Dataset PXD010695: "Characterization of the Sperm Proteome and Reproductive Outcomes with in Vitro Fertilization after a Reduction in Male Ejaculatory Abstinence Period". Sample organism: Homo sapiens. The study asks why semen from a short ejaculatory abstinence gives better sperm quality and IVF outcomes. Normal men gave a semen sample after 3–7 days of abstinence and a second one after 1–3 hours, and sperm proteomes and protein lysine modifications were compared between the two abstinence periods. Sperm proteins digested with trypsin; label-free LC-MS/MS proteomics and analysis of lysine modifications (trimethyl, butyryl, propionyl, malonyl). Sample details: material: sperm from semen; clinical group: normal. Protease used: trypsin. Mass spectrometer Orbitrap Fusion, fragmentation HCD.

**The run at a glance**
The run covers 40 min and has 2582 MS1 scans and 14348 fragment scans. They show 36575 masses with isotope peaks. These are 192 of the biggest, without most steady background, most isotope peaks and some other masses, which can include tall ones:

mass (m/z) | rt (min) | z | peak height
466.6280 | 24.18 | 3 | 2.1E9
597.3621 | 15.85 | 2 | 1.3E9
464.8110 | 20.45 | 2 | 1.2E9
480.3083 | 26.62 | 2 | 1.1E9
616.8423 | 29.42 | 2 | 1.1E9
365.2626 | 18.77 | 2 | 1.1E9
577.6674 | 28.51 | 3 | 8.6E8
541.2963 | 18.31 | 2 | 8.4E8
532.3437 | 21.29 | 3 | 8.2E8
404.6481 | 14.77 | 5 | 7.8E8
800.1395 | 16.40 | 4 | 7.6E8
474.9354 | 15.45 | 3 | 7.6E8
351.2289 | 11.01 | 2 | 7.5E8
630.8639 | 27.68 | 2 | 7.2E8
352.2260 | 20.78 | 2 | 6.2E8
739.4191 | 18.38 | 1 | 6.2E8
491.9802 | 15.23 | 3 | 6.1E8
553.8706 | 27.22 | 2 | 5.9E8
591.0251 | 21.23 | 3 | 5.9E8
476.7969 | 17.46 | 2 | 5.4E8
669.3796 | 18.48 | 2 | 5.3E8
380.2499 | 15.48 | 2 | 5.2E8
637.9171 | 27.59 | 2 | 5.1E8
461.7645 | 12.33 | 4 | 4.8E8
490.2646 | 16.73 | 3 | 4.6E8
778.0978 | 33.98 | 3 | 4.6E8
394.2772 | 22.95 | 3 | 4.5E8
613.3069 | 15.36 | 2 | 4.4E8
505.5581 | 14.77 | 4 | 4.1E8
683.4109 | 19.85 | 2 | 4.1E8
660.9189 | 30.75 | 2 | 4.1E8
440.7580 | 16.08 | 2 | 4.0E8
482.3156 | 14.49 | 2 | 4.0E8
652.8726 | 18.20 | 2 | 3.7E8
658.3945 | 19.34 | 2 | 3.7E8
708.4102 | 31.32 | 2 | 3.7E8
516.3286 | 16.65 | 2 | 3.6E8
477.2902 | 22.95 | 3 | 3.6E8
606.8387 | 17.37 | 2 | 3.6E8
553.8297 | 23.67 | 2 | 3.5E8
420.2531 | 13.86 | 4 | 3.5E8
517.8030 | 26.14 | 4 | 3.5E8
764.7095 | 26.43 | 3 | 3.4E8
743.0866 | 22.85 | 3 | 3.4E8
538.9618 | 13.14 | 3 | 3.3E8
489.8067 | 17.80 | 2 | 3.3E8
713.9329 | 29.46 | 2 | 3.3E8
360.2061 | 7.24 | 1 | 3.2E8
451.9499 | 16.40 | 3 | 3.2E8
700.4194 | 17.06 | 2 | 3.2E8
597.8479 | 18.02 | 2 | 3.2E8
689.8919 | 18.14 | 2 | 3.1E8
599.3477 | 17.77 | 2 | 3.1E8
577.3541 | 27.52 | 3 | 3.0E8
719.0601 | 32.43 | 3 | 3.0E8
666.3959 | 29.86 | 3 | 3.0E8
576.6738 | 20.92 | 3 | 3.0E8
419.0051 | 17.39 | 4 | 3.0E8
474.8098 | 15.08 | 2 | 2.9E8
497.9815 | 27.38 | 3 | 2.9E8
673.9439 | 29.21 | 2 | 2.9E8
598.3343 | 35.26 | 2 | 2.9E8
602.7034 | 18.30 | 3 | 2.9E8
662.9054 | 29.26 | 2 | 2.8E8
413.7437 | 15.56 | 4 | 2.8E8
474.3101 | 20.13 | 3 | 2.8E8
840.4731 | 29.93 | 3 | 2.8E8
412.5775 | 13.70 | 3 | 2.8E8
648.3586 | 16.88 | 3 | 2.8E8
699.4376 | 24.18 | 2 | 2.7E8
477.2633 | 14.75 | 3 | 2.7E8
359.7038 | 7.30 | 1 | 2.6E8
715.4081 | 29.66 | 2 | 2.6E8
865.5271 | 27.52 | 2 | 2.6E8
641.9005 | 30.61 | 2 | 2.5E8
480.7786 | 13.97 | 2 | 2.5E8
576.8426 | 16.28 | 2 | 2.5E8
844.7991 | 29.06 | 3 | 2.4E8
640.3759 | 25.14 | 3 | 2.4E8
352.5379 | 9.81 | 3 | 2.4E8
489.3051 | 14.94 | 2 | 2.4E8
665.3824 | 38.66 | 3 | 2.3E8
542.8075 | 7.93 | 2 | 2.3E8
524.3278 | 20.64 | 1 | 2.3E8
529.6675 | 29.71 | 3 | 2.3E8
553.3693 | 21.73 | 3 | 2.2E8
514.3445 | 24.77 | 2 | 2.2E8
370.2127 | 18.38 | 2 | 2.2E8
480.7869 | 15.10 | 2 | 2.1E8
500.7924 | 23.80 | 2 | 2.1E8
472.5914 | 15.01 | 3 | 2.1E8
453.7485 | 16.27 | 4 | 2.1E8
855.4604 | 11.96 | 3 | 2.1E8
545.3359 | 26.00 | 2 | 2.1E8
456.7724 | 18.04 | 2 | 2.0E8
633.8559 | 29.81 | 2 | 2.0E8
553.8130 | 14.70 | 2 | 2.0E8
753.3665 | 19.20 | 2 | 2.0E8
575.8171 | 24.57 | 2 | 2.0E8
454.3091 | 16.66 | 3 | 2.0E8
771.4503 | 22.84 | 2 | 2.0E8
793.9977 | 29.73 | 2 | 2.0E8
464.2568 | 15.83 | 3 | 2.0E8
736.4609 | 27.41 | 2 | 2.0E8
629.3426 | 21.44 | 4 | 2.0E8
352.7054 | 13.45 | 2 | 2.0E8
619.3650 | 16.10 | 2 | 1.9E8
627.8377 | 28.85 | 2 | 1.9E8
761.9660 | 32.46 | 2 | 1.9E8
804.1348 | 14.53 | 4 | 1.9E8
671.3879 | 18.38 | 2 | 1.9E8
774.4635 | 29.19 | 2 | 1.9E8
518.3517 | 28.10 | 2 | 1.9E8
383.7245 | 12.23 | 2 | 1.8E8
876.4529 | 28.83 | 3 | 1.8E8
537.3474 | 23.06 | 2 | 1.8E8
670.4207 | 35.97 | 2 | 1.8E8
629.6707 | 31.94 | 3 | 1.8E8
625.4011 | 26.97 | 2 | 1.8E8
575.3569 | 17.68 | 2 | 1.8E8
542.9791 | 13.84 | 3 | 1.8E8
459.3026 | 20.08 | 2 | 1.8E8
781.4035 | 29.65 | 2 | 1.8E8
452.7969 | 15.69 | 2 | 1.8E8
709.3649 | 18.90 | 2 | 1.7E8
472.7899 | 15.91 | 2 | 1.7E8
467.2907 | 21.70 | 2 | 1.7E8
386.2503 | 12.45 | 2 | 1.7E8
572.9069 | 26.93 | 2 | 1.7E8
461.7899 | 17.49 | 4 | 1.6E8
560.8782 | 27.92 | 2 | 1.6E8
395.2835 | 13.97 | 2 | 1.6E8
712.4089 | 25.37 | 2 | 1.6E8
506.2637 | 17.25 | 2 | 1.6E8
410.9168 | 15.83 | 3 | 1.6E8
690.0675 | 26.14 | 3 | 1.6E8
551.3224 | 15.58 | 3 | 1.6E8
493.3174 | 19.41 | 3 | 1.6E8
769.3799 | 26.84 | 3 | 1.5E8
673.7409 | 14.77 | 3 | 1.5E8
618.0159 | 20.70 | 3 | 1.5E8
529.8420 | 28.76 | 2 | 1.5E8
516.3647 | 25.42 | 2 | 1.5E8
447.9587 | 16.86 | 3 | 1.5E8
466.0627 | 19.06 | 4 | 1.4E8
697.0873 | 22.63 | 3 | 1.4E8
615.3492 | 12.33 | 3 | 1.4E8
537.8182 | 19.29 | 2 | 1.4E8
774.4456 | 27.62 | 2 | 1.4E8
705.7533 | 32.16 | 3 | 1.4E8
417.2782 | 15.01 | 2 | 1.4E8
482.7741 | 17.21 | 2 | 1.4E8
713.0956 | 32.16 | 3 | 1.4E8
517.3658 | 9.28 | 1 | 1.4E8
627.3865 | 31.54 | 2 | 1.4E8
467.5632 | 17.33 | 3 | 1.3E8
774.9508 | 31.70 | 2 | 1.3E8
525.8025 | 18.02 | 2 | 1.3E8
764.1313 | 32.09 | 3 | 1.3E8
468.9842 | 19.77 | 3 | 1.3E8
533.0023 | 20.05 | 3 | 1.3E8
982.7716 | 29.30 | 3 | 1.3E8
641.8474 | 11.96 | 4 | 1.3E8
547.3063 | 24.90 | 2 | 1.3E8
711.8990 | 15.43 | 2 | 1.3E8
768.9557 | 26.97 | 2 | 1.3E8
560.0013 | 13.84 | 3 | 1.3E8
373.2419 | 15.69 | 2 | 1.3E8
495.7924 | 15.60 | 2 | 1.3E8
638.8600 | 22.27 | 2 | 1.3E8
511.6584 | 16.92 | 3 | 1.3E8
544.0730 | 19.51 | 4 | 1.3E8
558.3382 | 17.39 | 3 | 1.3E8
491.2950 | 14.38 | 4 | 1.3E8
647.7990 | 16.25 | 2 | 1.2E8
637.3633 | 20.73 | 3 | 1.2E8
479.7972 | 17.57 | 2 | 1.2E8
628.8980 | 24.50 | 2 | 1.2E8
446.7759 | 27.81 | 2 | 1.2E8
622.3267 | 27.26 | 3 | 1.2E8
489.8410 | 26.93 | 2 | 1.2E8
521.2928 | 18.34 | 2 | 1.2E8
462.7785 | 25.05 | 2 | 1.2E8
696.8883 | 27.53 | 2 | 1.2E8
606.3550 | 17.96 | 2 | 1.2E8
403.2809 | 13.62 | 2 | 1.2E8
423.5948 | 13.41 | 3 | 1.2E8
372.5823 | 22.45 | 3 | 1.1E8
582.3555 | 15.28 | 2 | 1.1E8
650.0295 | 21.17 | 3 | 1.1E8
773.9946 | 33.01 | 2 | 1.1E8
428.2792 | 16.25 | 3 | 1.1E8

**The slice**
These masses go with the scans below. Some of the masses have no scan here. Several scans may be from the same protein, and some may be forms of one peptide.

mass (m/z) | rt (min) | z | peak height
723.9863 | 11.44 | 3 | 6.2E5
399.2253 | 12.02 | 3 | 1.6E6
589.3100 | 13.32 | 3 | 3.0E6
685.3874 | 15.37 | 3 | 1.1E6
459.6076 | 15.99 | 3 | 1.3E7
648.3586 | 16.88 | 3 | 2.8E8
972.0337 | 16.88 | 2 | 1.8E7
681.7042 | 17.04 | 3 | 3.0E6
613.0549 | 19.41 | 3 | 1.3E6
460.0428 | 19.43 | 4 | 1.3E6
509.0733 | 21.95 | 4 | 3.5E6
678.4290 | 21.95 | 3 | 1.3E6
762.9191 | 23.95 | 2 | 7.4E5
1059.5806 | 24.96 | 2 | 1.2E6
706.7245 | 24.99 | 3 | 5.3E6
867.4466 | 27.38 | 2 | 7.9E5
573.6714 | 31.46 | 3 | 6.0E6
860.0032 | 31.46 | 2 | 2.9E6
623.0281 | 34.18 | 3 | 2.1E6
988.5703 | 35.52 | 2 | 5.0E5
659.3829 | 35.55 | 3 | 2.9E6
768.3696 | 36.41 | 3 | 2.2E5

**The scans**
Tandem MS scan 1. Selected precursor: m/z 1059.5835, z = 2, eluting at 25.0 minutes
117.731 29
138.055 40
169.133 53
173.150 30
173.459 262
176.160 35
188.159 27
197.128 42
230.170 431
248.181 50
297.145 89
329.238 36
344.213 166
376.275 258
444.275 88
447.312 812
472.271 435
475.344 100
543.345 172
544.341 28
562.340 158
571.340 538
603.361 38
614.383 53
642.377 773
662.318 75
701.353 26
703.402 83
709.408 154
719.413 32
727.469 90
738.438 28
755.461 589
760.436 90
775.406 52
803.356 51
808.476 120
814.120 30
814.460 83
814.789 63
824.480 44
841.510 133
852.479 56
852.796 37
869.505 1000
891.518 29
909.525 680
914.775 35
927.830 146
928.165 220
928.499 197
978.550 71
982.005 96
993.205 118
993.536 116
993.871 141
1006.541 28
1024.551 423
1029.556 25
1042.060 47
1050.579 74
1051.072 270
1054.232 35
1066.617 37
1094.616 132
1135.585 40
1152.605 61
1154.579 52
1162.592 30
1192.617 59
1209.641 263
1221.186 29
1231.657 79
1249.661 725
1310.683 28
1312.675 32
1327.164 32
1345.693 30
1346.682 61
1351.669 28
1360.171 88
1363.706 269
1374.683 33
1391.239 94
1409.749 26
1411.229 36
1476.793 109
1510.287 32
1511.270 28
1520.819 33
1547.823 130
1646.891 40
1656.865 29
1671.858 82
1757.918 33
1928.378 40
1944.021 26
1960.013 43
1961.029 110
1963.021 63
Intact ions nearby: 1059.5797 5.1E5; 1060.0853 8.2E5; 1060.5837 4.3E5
Fragment annotation:
230.170	cleaved tag
344.213	b1
376.275	y1
444.275	a2
447.312	y2
472.271	b2
543.345	a3
562.340	y3
571.340	b3
614.383	a4
642.377	b4
709.408	y4
727.469	a5
738.438	b5-NH3
755.461	b5
808.476	y5
841.510	a6
852.479	b6-NH3
869.505	b6
891.518	y6-H2O
909.525	y6
1006.541	y7-H2O
1024.551	y7
1050.579	parent-H2O++
1051.072	parent-NH3++
1066.617	a8
1094.616	b8
1135.585	y8-NH3
1152.605	y8
1192.617	b9-NH3
1209.641	b9
1231.657	y9-H2O
1249.661	y9
1310.683	b10
1345.693	y10-H2O
1346.682	y10-NH3
1363.706	y10
1409.749	b11
1476.793	y11
1547.823	y12
1646.891	y13
1671.858	b13
1757.918	y14-NH3
First choice: [+229.1629]-NQVALNPQN[+0.9840]TVFDAK[+229.1629] (prob. 99%)
Source protein: Heat shock 70 kDa protein 1A (HSPA1A, P0DMV8)

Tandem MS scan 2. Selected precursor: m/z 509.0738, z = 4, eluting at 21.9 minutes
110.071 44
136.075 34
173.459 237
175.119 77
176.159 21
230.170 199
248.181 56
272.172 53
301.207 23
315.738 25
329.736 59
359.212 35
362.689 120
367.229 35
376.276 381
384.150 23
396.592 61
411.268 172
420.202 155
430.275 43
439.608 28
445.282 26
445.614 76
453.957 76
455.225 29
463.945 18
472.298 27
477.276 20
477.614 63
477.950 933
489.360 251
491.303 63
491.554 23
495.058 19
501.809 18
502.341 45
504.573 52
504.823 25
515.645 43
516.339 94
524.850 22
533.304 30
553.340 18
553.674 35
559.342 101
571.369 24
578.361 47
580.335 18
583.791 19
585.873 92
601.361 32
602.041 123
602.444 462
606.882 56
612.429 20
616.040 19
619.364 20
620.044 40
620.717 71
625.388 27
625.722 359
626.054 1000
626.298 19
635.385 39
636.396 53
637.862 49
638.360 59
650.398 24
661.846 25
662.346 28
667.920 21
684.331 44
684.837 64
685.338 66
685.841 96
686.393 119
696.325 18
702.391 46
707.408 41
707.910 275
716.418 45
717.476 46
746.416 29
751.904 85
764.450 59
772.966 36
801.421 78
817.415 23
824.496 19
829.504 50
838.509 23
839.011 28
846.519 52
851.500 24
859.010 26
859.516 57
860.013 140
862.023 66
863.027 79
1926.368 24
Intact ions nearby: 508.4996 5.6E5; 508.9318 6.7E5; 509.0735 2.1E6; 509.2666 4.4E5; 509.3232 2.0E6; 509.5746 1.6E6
Fragment annotation:
136.075	immonium Y
230.170	cleaved tag
301.207	b1
329.736	b2++
376.276	y1
396.592	b6+++
411.268	b3++
439.608	b7+++
477.950	b8+++
489.360	y2
501.809	y6++
504.573	parent-H2O++++
504.823	parent-NH3++++
515.645	b9+++
516.339	b5++
553.340	b10+++
553.674	b10+++ isotope
578.361	y10+++
585.873	b6-NH3++
602.444	y3
606.882	y8++
650.398	b7-NH3++
707.910	b8-NH3++
716.418	b8++
717.476	y4
764.450	b9-NH3++
772.966	b9++
829.504	b10++
846.519	y5
First choice: [+229.1629]-AK[+229.1629]YPIREDLLK[+229.1629] (prob. 99%)
Source protein: Deoxyribose-phosphate aldolase (DERA, Q9Y315)

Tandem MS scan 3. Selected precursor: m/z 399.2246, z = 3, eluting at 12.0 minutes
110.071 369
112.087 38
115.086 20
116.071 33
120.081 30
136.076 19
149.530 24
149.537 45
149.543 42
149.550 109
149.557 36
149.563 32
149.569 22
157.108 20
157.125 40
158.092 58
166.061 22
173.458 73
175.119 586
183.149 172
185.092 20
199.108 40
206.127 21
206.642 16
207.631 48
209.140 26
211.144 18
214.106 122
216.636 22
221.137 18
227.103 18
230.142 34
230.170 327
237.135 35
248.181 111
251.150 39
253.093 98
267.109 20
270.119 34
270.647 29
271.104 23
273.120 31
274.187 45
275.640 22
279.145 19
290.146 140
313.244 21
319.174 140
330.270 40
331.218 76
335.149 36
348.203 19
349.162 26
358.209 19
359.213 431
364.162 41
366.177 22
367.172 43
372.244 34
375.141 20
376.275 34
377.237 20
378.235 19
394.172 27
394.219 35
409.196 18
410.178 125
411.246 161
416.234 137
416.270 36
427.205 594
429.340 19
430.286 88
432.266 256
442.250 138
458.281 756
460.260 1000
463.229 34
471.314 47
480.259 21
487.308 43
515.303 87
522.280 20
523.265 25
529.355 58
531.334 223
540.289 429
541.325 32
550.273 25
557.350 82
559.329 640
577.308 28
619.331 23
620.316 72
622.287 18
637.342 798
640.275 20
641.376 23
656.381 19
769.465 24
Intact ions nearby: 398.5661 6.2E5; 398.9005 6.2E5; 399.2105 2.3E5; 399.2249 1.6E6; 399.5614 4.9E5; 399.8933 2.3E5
Fragment annotation:
110.071	immonium H
112.087	immonium R-NH3
157.108	y1-H2O
158.092	y1-NH3
175.119	y1
183.149	int(PI-CO)
211.144	int(PI)
214.106	y3++
230.170	cleaved tag
251.150	int(IH)
253.093	int(HD)
270.647	y4++
273.120	y2-NH3
290.146	y2
319.174	y5++
331.218	a1
348.203	int(PIH)
359.213	b1
366.177	int(IHD)
409.196	y3-H2O
410.178	y3-NH3
427.205	y3
432.266	a2
442.250	b2-H2O
460.260	b2
463.229	int(PIHD)
522.280	y4-H2O
523.265	y4-NH3
531.334	a3
540.289	y4
559.329	b3
619.331	y5-H2O
620.316	y5-NH3
637.342	y5
656.381	b4
769.465	b5
First choice: [+229.1629]-ETVPIHDR (prob. 99%)
Source protein: PTTG1IP family member 2 (PTTG1IP2, P0DTF9)

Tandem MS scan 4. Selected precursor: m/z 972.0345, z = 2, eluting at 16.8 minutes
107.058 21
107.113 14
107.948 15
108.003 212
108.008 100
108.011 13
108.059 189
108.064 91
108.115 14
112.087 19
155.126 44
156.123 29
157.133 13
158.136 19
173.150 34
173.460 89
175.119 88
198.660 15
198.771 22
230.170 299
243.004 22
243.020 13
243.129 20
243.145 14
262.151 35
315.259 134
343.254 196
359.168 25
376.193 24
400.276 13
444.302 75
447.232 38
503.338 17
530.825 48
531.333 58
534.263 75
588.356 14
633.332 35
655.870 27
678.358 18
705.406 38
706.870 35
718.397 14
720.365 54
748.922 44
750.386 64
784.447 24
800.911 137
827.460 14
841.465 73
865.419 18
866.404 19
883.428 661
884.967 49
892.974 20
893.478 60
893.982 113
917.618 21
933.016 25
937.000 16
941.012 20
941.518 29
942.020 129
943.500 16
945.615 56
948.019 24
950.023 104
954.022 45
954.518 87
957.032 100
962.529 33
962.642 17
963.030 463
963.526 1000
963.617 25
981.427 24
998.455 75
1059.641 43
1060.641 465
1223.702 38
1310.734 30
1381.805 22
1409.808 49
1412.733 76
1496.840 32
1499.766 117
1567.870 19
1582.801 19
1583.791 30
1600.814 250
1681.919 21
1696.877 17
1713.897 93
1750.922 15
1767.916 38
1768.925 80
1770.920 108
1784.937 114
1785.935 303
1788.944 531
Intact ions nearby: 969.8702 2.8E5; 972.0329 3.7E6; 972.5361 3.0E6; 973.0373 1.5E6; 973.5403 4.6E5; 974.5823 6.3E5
Fragment annotation:
112.087	immonium R-NH3
175.119	y1
230.170	cleaved tag
262.151	y2
315.259	a1
343.254	b1
359.168	y3-NH3
376.193	y3
444.302	b2
447.232	y4
503.338	a3
531.333	b3
534.263	y5
588.356	b4
633.332	y6
655.870	b8++
678.358	y10++
705.406	b9++
706.870	y11++
720.365	y7
748.922	b10++
750.386	y12++
784.447	b11++
800.911	y13++
841.465	b12++
865.419	y8-H2O
866.404	y8-NH3
883.428	y8
917.618	a5
945.615	b5
963.030	parent-H2O++
963.526	parent-NH3++
981.427	y9-NH3
998.455	y9
1060.641	b6
1223.702	b7
1310.734	b8
1381.805	a9
1409.808	b9
1412.733	y11
1496.840	b10
1499.766	y12
1567.870	b11
1582.801	y13-H2O
1583.791	y13-NH3
1600.814	y13
1681.919	b12
First choice: [+229.1629]-ITSGK[+229.1629]DYSVSANSR (prob. 99%)
Source protein: L-lactate dehydrogenase C chain (LDHC, P07864)

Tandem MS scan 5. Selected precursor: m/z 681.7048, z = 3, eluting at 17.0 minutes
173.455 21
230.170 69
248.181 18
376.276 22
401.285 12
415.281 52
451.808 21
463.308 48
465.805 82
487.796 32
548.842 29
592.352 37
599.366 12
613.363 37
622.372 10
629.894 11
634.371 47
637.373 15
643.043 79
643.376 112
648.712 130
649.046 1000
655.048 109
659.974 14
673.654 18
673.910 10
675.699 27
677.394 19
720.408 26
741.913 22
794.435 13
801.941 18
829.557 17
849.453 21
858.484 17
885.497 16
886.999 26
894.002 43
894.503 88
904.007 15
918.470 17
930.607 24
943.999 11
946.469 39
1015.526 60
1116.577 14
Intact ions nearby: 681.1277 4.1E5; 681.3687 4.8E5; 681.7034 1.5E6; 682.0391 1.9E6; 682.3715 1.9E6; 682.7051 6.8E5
Fragment annotation:
230.170	cleaved tag
376.276	y1
415.281	b3++
463.308	y2
465.805	b4++
548.842	b6-H3PO4++
592.352	y3
613.363	b7-H3PO4++
649.046	parent-H3PO4+++
675.699	parent-H2O+++
677.394	b8-H3PO4++
720.408	y4
741.913	b9-H3PO4++
801.941	y10-H3PO4++
829.557	b3
849.453	y5
918.470	y6-H3PO4
930.607	b4
1015.526	y7-H3PO4
1116.577	y8-H3PO4
First choice: [+229.1629]-IK[+229.1629]ETPS[+79.9663]EQESK[+229.1629] (prob. 99%)
Source protein: Calmin (CLMN, Q96JQ2)

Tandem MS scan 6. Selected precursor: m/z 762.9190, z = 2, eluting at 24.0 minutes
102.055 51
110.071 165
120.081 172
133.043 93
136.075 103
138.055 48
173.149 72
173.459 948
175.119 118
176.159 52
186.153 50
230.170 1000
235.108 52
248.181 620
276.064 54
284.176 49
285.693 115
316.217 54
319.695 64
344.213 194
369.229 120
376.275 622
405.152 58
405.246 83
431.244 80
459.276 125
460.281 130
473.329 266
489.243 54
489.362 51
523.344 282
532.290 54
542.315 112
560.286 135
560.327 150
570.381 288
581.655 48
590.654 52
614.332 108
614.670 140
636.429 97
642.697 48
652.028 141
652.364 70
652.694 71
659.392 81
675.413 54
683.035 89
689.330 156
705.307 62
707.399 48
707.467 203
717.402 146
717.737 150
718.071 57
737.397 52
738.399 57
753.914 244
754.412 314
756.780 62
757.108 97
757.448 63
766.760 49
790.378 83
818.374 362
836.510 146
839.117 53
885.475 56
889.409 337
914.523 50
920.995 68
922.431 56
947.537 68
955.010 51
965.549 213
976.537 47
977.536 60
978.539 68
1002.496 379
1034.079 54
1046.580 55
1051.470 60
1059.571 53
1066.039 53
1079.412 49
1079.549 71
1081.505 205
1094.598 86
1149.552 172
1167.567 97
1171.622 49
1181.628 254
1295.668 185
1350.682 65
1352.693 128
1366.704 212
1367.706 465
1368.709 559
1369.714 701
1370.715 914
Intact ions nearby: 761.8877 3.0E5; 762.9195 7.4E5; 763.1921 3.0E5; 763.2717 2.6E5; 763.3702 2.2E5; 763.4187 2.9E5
Fragment annotation:
102.055	immonium E
120.081	immonium F
230.170	cleaved tag
316.217	a1
344.213	b1
376.275	y1
431.244	b2
523.344	y2
532.290	a3
560.286	b3
636.429	y3
689.330	b4
707.467	y4
753.914	parent-H2O++
754.412	parent-NH3++
790.378	a5
818.374	b5
836.510	y5
889.409	b6
947.537	y6-H2O
965.549	y6
1002.496	b7
1094.598	y7
1149.552	b8
1181.628	y8
First choice: [+229.1629]-NSEEEALFK[+229.1629] (prob. 99%)
Source protein: L-lactate dehydrogenase C chain (LDHC, P07864)

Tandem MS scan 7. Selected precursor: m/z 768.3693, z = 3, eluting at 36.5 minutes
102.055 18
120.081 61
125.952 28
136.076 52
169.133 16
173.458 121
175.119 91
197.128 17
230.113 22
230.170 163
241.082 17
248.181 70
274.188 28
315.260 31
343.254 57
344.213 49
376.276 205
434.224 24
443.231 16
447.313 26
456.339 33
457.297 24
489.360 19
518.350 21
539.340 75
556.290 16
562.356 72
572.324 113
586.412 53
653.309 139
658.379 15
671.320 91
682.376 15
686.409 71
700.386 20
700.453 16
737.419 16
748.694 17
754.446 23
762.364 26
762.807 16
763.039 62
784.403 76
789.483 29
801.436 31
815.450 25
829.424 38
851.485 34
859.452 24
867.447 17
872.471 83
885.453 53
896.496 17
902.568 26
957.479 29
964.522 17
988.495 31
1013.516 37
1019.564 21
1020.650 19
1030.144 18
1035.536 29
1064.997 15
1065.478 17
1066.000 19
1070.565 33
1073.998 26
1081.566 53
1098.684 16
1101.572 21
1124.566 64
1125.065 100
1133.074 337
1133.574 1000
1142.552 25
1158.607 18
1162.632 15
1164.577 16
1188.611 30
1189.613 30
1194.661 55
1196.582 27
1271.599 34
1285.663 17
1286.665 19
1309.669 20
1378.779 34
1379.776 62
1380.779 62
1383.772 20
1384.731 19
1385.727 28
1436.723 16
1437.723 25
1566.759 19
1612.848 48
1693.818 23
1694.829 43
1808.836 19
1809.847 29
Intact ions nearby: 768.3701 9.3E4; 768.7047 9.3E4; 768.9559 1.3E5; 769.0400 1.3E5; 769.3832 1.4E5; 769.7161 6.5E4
Fragment annotation:
102.055	immonium E
120.081	immonium F
136.076	immonium Y
230.170	cleaved tag
344.213	b1
376.276	y1
539.340	y2
556.290	b3
653.309	b4-H2O
671.320	b4
686.409	y3
762.364	parent-H2O+++
784.403	b5
815.450	y4
867.447	b6-H2O
872.471	y5
885.453	b6
1013.516	b7
1142.552	b8
1271.599	b9
First choice: [+229.1629]-NPDDITQEEC[+57.0215]GEFYK[+229.1629] (prob. 99%)
Source protein: Putative heat shock protein HSP 90-beta 4 (HSP90AB4P, Q58FF6)

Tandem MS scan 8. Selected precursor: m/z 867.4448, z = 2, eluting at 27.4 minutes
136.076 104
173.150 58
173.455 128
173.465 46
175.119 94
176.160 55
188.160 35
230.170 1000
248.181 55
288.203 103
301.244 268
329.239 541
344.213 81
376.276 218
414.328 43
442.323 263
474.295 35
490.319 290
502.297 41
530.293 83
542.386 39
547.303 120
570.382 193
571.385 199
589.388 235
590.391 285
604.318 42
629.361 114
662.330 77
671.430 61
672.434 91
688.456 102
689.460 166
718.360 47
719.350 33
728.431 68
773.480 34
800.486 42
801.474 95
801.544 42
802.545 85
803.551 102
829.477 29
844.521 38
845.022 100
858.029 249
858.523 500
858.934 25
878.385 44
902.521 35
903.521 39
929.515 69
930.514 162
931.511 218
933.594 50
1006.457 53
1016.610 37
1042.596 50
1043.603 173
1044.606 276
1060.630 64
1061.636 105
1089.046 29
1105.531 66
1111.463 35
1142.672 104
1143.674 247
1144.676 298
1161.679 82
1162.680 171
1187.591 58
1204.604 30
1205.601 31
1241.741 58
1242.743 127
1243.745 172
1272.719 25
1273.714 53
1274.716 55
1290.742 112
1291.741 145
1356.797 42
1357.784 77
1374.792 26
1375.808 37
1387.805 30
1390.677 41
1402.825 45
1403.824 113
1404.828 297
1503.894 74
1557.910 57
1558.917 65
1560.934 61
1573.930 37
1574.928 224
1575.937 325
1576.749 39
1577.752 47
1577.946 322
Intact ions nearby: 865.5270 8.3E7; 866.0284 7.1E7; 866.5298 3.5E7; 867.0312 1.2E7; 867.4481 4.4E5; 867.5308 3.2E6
Fragment annotation:
175.119	y1
230.170	cleaved tag
288.203	y2
344.213	b1
502.297	a2
530.293	b2
547.303	y4
629.361	b3
662.330	y5
728.431	b4
829.477	b5
858.934	parent-NH3++
1006.457	y9
1105.531	y10
1187.591	b9
1204.604	y11
1205.601	y11 isotope
1390.677	y12
First choice: [+229.1629]-NWVVTGADDMQIR (prob. 90%)
Source protein: Coatomer subunit beta' (COPB2, P35606)

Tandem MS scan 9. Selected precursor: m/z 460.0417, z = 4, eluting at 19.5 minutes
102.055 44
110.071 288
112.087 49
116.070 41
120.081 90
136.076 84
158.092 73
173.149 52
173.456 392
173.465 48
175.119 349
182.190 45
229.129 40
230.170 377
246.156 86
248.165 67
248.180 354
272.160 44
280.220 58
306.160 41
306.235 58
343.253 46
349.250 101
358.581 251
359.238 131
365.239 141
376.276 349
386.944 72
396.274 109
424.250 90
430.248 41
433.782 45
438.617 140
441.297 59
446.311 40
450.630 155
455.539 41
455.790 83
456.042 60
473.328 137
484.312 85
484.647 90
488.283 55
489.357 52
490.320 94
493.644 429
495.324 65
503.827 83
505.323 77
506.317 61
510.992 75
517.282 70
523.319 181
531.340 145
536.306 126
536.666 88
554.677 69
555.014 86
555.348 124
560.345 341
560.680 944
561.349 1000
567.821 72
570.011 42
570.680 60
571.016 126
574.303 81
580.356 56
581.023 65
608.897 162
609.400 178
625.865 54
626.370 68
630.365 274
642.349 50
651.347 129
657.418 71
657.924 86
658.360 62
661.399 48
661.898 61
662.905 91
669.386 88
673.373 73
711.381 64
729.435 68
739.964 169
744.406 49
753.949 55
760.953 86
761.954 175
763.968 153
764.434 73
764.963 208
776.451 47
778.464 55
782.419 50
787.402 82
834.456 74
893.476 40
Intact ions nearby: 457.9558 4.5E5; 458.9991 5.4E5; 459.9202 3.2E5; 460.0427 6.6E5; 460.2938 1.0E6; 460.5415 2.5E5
Fragment annotation:
102.055	immonium E
112.087	immonium R-NH3
136.076	immonium Y
158.092	y1-NH3
175.119	y1
229.129	y2-NH3
230.170	cleaved tag
246.156	y2
358.581	b3+++
359.238	y3
396.274	b4+++
450.630	b5+++
455.539	parent-H2O++++
455.790	parent-NH3++++
456.042	parent-NH3++++ isotope
488.283	y4
493.644	b6+++
531.340	b7+++
555.014	b8+++
555.348	b8+++ isotope
625.865	y8++
626.370	y8++ isotope
651.347	y5
739.964	b6++
764.434	y6
893.476	y7
First choice: [+229.1629]-K[+229.1629]K[+229.1629]EIYELAR (prob. 99%)
Source protein: Kynurenine/alpha-aminoadipate aminotransferase, mitochondrial (AADAT, Q8N5Z0)

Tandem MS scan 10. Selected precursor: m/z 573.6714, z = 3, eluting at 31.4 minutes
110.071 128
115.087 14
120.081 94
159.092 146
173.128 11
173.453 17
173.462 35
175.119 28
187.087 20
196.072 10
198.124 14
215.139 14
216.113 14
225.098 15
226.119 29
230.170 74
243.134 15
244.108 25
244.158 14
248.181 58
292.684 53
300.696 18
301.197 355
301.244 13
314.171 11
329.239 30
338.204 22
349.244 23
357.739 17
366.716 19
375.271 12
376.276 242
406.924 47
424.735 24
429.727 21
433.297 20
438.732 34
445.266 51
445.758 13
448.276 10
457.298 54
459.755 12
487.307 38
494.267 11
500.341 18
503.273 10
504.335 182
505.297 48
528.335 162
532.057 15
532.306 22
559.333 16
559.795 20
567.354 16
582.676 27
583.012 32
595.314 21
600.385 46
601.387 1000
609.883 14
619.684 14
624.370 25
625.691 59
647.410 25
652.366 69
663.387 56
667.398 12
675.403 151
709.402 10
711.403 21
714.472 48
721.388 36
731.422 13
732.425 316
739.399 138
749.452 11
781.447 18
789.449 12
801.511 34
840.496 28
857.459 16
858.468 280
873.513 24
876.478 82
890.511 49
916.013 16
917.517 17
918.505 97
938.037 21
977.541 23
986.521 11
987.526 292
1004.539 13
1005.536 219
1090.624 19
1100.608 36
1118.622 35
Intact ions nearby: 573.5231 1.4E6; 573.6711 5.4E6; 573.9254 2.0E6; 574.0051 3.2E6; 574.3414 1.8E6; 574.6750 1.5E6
Fragment annotation:
120.081	immonium F
159.092	immonium W
198.124	int(PQ-CO)
216.113	int(GW-CO)
226.119	int(PQ)
230.170	cleaved tag
244.108	int(GW)
244.158	y2-NH3++
292.684	y3-NH3++
301.197	y3++
301.244	a1
329.239	b1
357.739	y4++
376.276	y1
457.298	b2
487.307	y2-NH3
500.341	a3
504.335	y2
528.335	b3
601.387	y3
647.410	a4
675.403	b4
714.472	y4
732.425	b5
801.511	y5
890.511	a6
918.505	b6
977.541	a7
987.526	b7-H2O
1005.536	b7
1090.624	a8
1100.608	b8-H2O
1118.622	b8
First choice: [+229.1629]-VQAFGWSLPQK[+229.1629] (prob. 99%)
Source protein: C-Jun-amino-terminal kinase-interacting protein 4 (SPAG9, O60271)

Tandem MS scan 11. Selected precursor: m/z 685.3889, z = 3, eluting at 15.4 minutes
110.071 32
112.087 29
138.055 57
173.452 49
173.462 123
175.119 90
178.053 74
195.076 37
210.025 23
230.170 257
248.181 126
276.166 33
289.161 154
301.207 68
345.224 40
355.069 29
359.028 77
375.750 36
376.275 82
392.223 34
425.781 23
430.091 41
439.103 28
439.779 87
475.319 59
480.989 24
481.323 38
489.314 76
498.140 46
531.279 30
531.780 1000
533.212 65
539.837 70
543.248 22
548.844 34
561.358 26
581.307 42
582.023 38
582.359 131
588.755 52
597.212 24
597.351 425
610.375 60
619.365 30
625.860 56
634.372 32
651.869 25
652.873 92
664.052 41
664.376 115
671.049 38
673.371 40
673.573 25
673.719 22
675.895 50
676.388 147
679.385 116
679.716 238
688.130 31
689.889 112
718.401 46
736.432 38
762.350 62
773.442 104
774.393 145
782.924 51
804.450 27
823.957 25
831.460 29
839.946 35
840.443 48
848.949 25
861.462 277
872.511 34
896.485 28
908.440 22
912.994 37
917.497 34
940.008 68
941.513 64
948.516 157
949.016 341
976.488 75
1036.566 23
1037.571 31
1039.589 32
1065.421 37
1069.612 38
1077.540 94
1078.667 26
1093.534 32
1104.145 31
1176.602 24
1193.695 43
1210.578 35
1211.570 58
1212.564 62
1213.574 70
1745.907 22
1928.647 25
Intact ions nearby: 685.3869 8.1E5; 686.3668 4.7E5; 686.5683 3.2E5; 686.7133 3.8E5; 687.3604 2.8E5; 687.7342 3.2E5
Fragment annotation:
230.170	cleaved tag
375.750	b2++
376.275	y1
439.779	b3++
489.314	b4++
539.837	b5++
597.351	b6++
619.365	y3
625.860	b7++
676.388	y4
679.385	parent-H2O+++
679.716	parent-NH3+++
689.889	b8++
718.401	b9++
782.924	b10++
804.450	y5
831.460	y11++
839.946	b11++
840.443	b11++ isotope
861.462	y6
976.488	y7
1077.540	y8
1078.667	b5
1176.602	y9
1193.695	b6
First choice: [+229.1629]-YK[+229.1629]QVTN[+0.9840]GQGENK[+229.1629] (prob. 99%)
Source protein: C-Jun-amino-terminal kinase-interacting protein 4 (SPAG9, O60271)

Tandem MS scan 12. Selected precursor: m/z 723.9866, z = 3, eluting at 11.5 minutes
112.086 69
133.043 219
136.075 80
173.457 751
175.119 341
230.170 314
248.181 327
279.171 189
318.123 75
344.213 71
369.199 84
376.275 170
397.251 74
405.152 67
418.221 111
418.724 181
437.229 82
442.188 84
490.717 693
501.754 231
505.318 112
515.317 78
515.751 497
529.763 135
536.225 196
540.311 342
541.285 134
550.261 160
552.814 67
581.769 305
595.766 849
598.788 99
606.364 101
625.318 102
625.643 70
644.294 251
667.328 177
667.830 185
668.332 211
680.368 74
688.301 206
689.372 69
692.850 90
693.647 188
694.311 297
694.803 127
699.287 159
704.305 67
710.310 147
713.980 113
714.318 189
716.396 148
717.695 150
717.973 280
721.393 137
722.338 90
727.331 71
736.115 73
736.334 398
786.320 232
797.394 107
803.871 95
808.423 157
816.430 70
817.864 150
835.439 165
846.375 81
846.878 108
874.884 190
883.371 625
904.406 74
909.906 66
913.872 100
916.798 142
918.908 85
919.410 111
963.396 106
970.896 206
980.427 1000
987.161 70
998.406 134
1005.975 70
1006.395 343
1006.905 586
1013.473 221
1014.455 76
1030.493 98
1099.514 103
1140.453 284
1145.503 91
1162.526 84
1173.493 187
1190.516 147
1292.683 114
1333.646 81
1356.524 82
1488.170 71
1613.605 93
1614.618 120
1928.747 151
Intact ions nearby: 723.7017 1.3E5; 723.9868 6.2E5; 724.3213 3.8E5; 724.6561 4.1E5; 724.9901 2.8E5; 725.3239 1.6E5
Fragment annotation:
112.086	immonium R-NH3
133.043	immonium C(cam)
136.075	immonium Y
175.119	y1
230.170	cleaved tag
279.171	b3++
318.123	y2-NH3
344.213	b1
405.152	y3-NH3
442.188	y8++
490.717	y9++
515.751	b7++
536.225	y5
540.311	b3-NH3
595.766	b8++
644.294	b9++
699.287	y6
727.331	b11-H2O++
736.334	b11++
786.320	y7
797.394	b5-NH3
817.864	b12++
846.375	b13++
846.878	b13++ isotope
874.884	b14++
883.371	y8
913.872	y16++
963.396	y9-NH3
980.427	y9
1013.473	b7-NH3
1030.493	b7
1140.453	y10
1162.526	a8
1173.493	b8-NH3
1190.516	b8
1356.524	y12
1613.605	y14
1614.618	y14 isotope
First choice: [+229.1629]-NGRPC[+57.0215]SEC[+57.0215]PPSYGGSC[+57.0215]R (prob. 99%)
Source protein: Cysteine-rich secretory protein LCCL domain-containing 2 (CRISPLD2, Q9H0B8)

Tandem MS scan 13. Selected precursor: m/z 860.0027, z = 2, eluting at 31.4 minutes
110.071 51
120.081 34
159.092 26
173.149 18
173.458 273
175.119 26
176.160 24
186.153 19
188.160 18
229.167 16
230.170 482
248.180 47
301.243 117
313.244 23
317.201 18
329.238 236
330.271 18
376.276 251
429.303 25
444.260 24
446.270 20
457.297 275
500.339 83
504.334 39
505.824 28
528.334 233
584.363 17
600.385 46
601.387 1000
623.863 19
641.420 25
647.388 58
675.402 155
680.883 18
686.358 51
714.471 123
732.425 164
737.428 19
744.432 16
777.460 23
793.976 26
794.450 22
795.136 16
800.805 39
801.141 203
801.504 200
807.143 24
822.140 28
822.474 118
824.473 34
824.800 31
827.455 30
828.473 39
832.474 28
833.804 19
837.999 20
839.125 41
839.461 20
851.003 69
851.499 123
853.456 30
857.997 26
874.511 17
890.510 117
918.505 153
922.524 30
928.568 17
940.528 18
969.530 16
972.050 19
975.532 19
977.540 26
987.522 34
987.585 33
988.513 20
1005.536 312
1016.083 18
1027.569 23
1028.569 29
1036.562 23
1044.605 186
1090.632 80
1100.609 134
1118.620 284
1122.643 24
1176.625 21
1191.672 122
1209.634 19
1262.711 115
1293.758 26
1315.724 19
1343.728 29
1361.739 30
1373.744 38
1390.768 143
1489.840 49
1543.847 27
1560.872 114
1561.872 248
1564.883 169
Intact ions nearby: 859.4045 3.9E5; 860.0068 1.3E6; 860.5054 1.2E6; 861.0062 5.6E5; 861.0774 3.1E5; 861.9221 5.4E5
The same neutral mass as scan 10, in a different charge state and at about the same time. Recurring here: scan 10's b6, b7, b8, y1, y2, y3, y4 and y5.
Fragment annotation:
120.081	immonium F
159.092	immonium W
230.170	cleaved tag
301.243	a1
329.238	b1
376.276	y1
429.303	a2
457.297	b2
500.339	a3
504.334	y2
528.334	b3
584.363	y3-NH3
601.387	y3
675.402	b4
714.471	y4
732.425	b5
801.504	y5
851.003	parent-H2O++
851.499	parent-H2O++ isotope
890.510	a6
918.505	b6
977.540	a7
987.522	b7-H2O
987.585	y6
988.513	b7-NH3
1005.536	b7
1027.569	y7-NH3
1028.569	y7-NH3 isotope
1044.605	y7
1090.632	a8
1100.609	b8-H2O
1118.620	b8
1191.672	y8
1262.711	y9
1343.728	b10
1373.744	y10-NH3
1390.768	y10
First choice: [+229.1629]-VQAFGWSLPQK[+229.1629] (prob. 99%)
Source protein: C-Jun-amino-terminal kinase-interacting protein 4 (SPAG9, O60271)

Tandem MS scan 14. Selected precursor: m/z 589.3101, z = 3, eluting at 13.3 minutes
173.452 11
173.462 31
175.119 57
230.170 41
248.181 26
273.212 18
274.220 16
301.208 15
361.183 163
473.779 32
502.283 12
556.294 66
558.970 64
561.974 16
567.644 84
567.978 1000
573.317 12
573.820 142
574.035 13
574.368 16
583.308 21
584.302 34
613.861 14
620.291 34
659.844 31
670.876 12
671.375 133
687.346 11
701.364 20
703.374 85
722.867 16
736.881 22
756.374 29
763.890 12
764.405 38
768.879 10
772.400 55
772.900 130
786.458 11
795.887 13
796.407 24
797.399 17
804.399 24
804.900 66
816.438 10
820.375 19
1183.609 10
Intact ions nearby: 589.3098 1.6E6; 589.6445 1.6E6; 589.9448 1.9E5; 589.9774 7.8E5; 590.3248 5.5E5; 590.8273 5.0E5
Fragment annotation:
175.119	y1
230.170	cleaved tag
273.212	a1
301.208	b1
361.183	y3
473.779	y6++
556.294	b4-CH4SO
567.978	parent-CH4SO+++
573.820	y8++
583.308	parent-H2O+++
620.291	b4
659.844	y10++
703.374	b9++
756.374	b6-CH4SO
796.407	b11++
816.438	y5-NH3
820.375	b6
First choice: [+229.1629]-AM[+15.9949]GDAEIK[+229.1629]DGER (prob. 99%)
Source protein: Coatomer subunit beta' (COPB2, P35606)

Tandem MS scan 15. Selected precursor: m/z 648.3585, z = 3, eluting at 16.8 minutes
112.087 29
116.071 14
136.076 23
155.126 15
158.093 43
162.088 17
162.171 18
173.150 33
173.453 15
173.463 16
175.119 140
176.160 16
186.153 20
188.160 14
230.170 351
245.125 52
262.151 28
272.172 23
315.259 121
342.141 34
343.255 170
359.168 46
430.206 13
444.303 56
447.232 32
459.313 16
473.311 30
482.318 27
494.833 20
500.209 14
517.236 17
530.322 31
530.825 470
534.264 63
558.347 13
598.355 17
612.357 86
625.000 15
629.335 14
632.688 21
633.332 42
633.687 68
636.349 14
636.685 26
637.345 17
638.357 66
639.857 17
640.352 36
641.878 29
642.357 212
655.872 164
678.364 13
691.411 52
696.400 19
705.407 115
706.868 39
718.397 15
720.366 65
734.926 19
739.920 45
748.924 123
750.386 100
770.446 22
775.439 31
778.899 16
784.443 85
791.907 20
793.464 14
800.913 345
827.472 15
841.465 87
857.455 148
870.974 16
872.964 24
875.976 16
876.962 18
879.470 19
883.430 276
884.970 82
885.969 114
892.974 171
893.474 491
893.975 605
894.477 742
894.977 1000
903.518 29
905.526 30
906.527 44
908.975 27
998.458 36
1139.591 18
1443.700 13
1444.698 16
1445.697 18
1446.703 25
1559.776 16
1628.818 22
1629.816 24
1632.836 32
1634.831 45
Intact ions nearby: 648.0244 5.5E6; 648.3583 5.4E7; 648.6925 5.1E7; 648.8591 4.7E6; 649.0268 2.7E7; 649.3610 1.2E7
Same neutral mass as scan 4, at another charge and at about the same time. Shared peaks include that scan's y6, y7, y8, y9, y10++, y11++, y12++ and y13++.
Fragment annotation:
112.087	immonium R-NH3
136.076	immonium Y
158.093	y1-NH3
175.119	y1
230.170	cleaved tag
245.125	y2-NH3
262.151	y2
315.259	a1
343.255	b1
359.168	y3-NH3
430.206	y4-NH3
444.303	b2
447.232	y4
473.311	b5++
517.236	y5-NH3
530.825	b6++
534.264	y5
612.357	b7++
633.332	y6
642.357	parent-H2O+++
655.872	b8++
678.364	y10++
696.400	b9-H2O++
705.407	b9++
706.868	y11++
720.366	y7
739.920	b10-H2O++
748.924	b10++
750.386	y12++
775.439	b11-H2O++
784.443	b11++
791.907	y13-H2O++
800.913	y13++
841.465	b12++
875.976	b13-H2O++
883.430	y8
998.458	y9
First choice: [+229.1629]-ITSGK[+229.1629]DYSVSANSR (prob. 99%)
Source protein: L-lactate dehydrogenase C chain (LDHC, P07864)

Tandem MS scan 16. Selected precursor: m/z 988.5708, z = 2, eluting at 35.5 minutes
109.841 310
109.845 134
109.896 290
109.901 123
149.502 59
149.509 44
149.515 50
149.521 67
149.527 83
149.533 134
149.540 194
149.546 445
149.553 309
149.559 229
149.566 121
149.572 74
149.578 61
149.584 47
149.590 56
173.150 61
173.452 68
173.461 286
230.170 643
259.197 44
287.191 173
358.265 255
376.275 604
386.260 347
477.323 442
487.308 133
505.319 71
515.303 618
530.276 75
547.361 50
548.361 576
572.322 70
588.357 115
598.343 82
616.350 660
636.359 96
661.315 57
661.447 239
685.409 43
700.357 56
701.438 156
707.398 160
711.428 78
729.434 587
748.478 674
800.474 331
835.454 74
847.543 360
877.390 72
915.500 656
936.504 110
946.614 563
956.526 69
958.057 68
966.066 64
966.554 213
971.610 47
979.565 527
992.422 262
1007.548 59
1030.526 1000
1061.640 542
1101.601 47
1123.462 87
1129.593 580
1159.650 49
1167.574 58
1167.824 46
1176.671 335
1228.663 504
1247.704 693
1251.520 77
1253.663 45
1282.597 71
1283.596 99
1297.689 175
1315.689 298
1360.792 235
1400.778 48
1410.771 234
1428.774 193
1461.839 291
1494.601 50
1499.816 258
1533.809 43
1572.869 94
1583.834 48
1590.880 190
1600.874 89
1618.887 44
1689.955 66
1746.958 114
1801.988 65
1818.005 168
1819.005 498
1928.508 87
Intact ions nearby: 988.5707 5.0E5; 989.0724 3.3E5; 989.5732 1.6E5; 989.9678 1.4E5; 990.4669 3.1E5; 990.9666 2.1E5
Fragment annotation:
230.170	cleaved tag
259.197	a1
287.191	b1
358.265	a2
376.275	y1
386.260	b2
477.323	y2
487.308	a3
515.303	b3
548.361	y3
588.357	a4
598.343	b4-H2O
616.350	b4
661.447	y4
701.438	a5
711.428	b5-H2O
729.434	b5
748.478	y5
800.474	b6
847.543	y6
915.500	b7
946.614	y7
979.565	parent-H2O++
1030.526	b8
1061.640	y8
1101.601	a9
1129.593	b9
1159.650	y9-NH3
1176.671	y9
1228.663	b10
1247.704	y10
1297.689	b11-H2O
1315.689	b11
1360.792	y11
1400.778	a12
1410.771	b12-H2O
1428.774	b12
1461.839	y12
1499.816	b13
1572.869	y13-H2O
1583.834	b14-NH3
1590.880	y13
1600.874	b14
1689.955	y14
First choice: [+229.1629]-GVETIAN[+0.9840]DVVSLATK[+229.1629] (prob. 99%)
Source protein: Dihydrolipoyllysine-residue acetyltransferase component of pyruvate dehydrogenase complex, mitochondrial (DLAT, P10515)

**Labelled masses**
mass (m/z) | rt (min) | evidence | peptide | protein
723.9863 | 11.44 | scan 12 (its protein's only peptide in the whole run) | [+229.1629]-NGRPC[+57.0215]SEC[+57.0215]PPSYGGSC[+57.0215]R | CRISPLD2 (rests on one peptide)
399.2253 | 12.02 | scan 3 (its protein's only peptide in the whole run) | [+229.1629]-ETVPIHDR | PTTG1IP2 (rests on one peptide)
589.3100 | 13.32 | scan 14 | [+229.1629]-AM[+15.9949]GDAEIK[+229.1629]DGER | COPB2
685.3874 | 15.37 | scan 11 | [+229.1629]-YK[+229.1629]QVTN[+0.9840]GQGENK[+229.1629] | SPAG9
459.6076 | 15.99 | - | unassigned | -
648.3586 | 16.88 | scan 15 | [+229.1629]-ITSGK[+229.1629]DYSVSANSR | LDHC
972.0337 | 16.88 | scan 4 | [+229.1629]-ITSGK[+229.1629]DYSVSANSR | LDHC
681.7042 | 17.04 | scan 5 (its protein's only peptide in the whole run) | [+229.1629]-IK[+229.1629]ETPS[+79.9663]EQESK[+229.1629] | CLMN (rests on one peptide)
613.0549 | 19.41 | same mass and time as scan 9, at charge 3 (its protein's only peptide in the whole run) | [+229.1629]-K[+229.1629]K[+229.1629]EIYELAR | AADAT (rests on one peptide)
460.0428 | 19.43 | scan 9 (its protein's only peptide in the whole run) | [+229.1629]-K[+229.1629]K[+229.1629]EIYELAR | AADAT (rests on one peptide)
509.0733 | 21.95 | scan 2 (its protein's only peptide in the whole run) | [+229.1629]-AK[+229.1629]YPIREDLLK[+229.1629] | DERA (rests on one peptide)
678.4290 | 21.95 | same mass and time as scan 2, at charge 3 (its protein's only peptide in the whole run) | [+229.1629]-AK[+229.1629]YPIREDLLK[+229.1629] | DERA (rests on one peptide)
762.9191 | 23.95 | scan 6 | [+229.1629]-NSEEEALFK[+229.1629] | LDHC
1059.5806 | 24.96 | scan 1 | [+229.1629]-NQVALNPQN[+0.9840]TVFDAK[+229.1629] | HSPA1A
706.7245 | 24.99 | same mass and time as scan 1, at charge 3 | [+229.1629]-NQVALNPQN[+0.9840]TVFDAK[+229.1629] | HSPA1A
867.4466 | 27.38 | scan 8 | [+229.1629]-NWVVTGADDMQIR | COPB2
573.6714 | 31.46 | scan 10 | [+229.1629]-VQAFGWSLPQK[+229.1629] | SPAG9
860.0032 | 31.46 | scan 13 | [+229.1629]-VQAFGWSLPQK[+229.1629] | SPAG9
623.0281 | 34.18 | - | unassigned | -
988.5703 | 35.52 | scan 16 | [+229.1629]-GVETIAN[+0.9840]DVVSLATK[+229.1629] | DLAT
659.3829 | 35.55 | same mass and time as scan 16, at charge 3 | [+229.1629]-GVETIAN[+0.9840]DVVSLATK[+229.1629] | DLAT
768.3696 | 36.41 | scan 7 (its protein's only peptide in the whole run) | [+229.1629]-NPDDITQEEC[+57.0215]GEFYK[+229.1629] | HSP90AB4P (rests on one peptide)

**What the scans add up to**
- Scans 4, 6 and 15: 2 peptides of L-lactate dehydrogenase C chain (LDHC, P07864). These scans cover residues 77-90 and 309-317 of its 332 residues.
- Scans 8 and 14: 2 peptides of Coatomer subunit beta' (COPB2, P35606). These scans cover residues 70-82 and 329-340 of its 906 residues.
- Scans 10, 11 and 13: 2 peptides of C-Jun-amino-terminal kinase-interacting protein 4 (SPAG9, O60271). These scans cover residues 643-665 of its 1321 residues.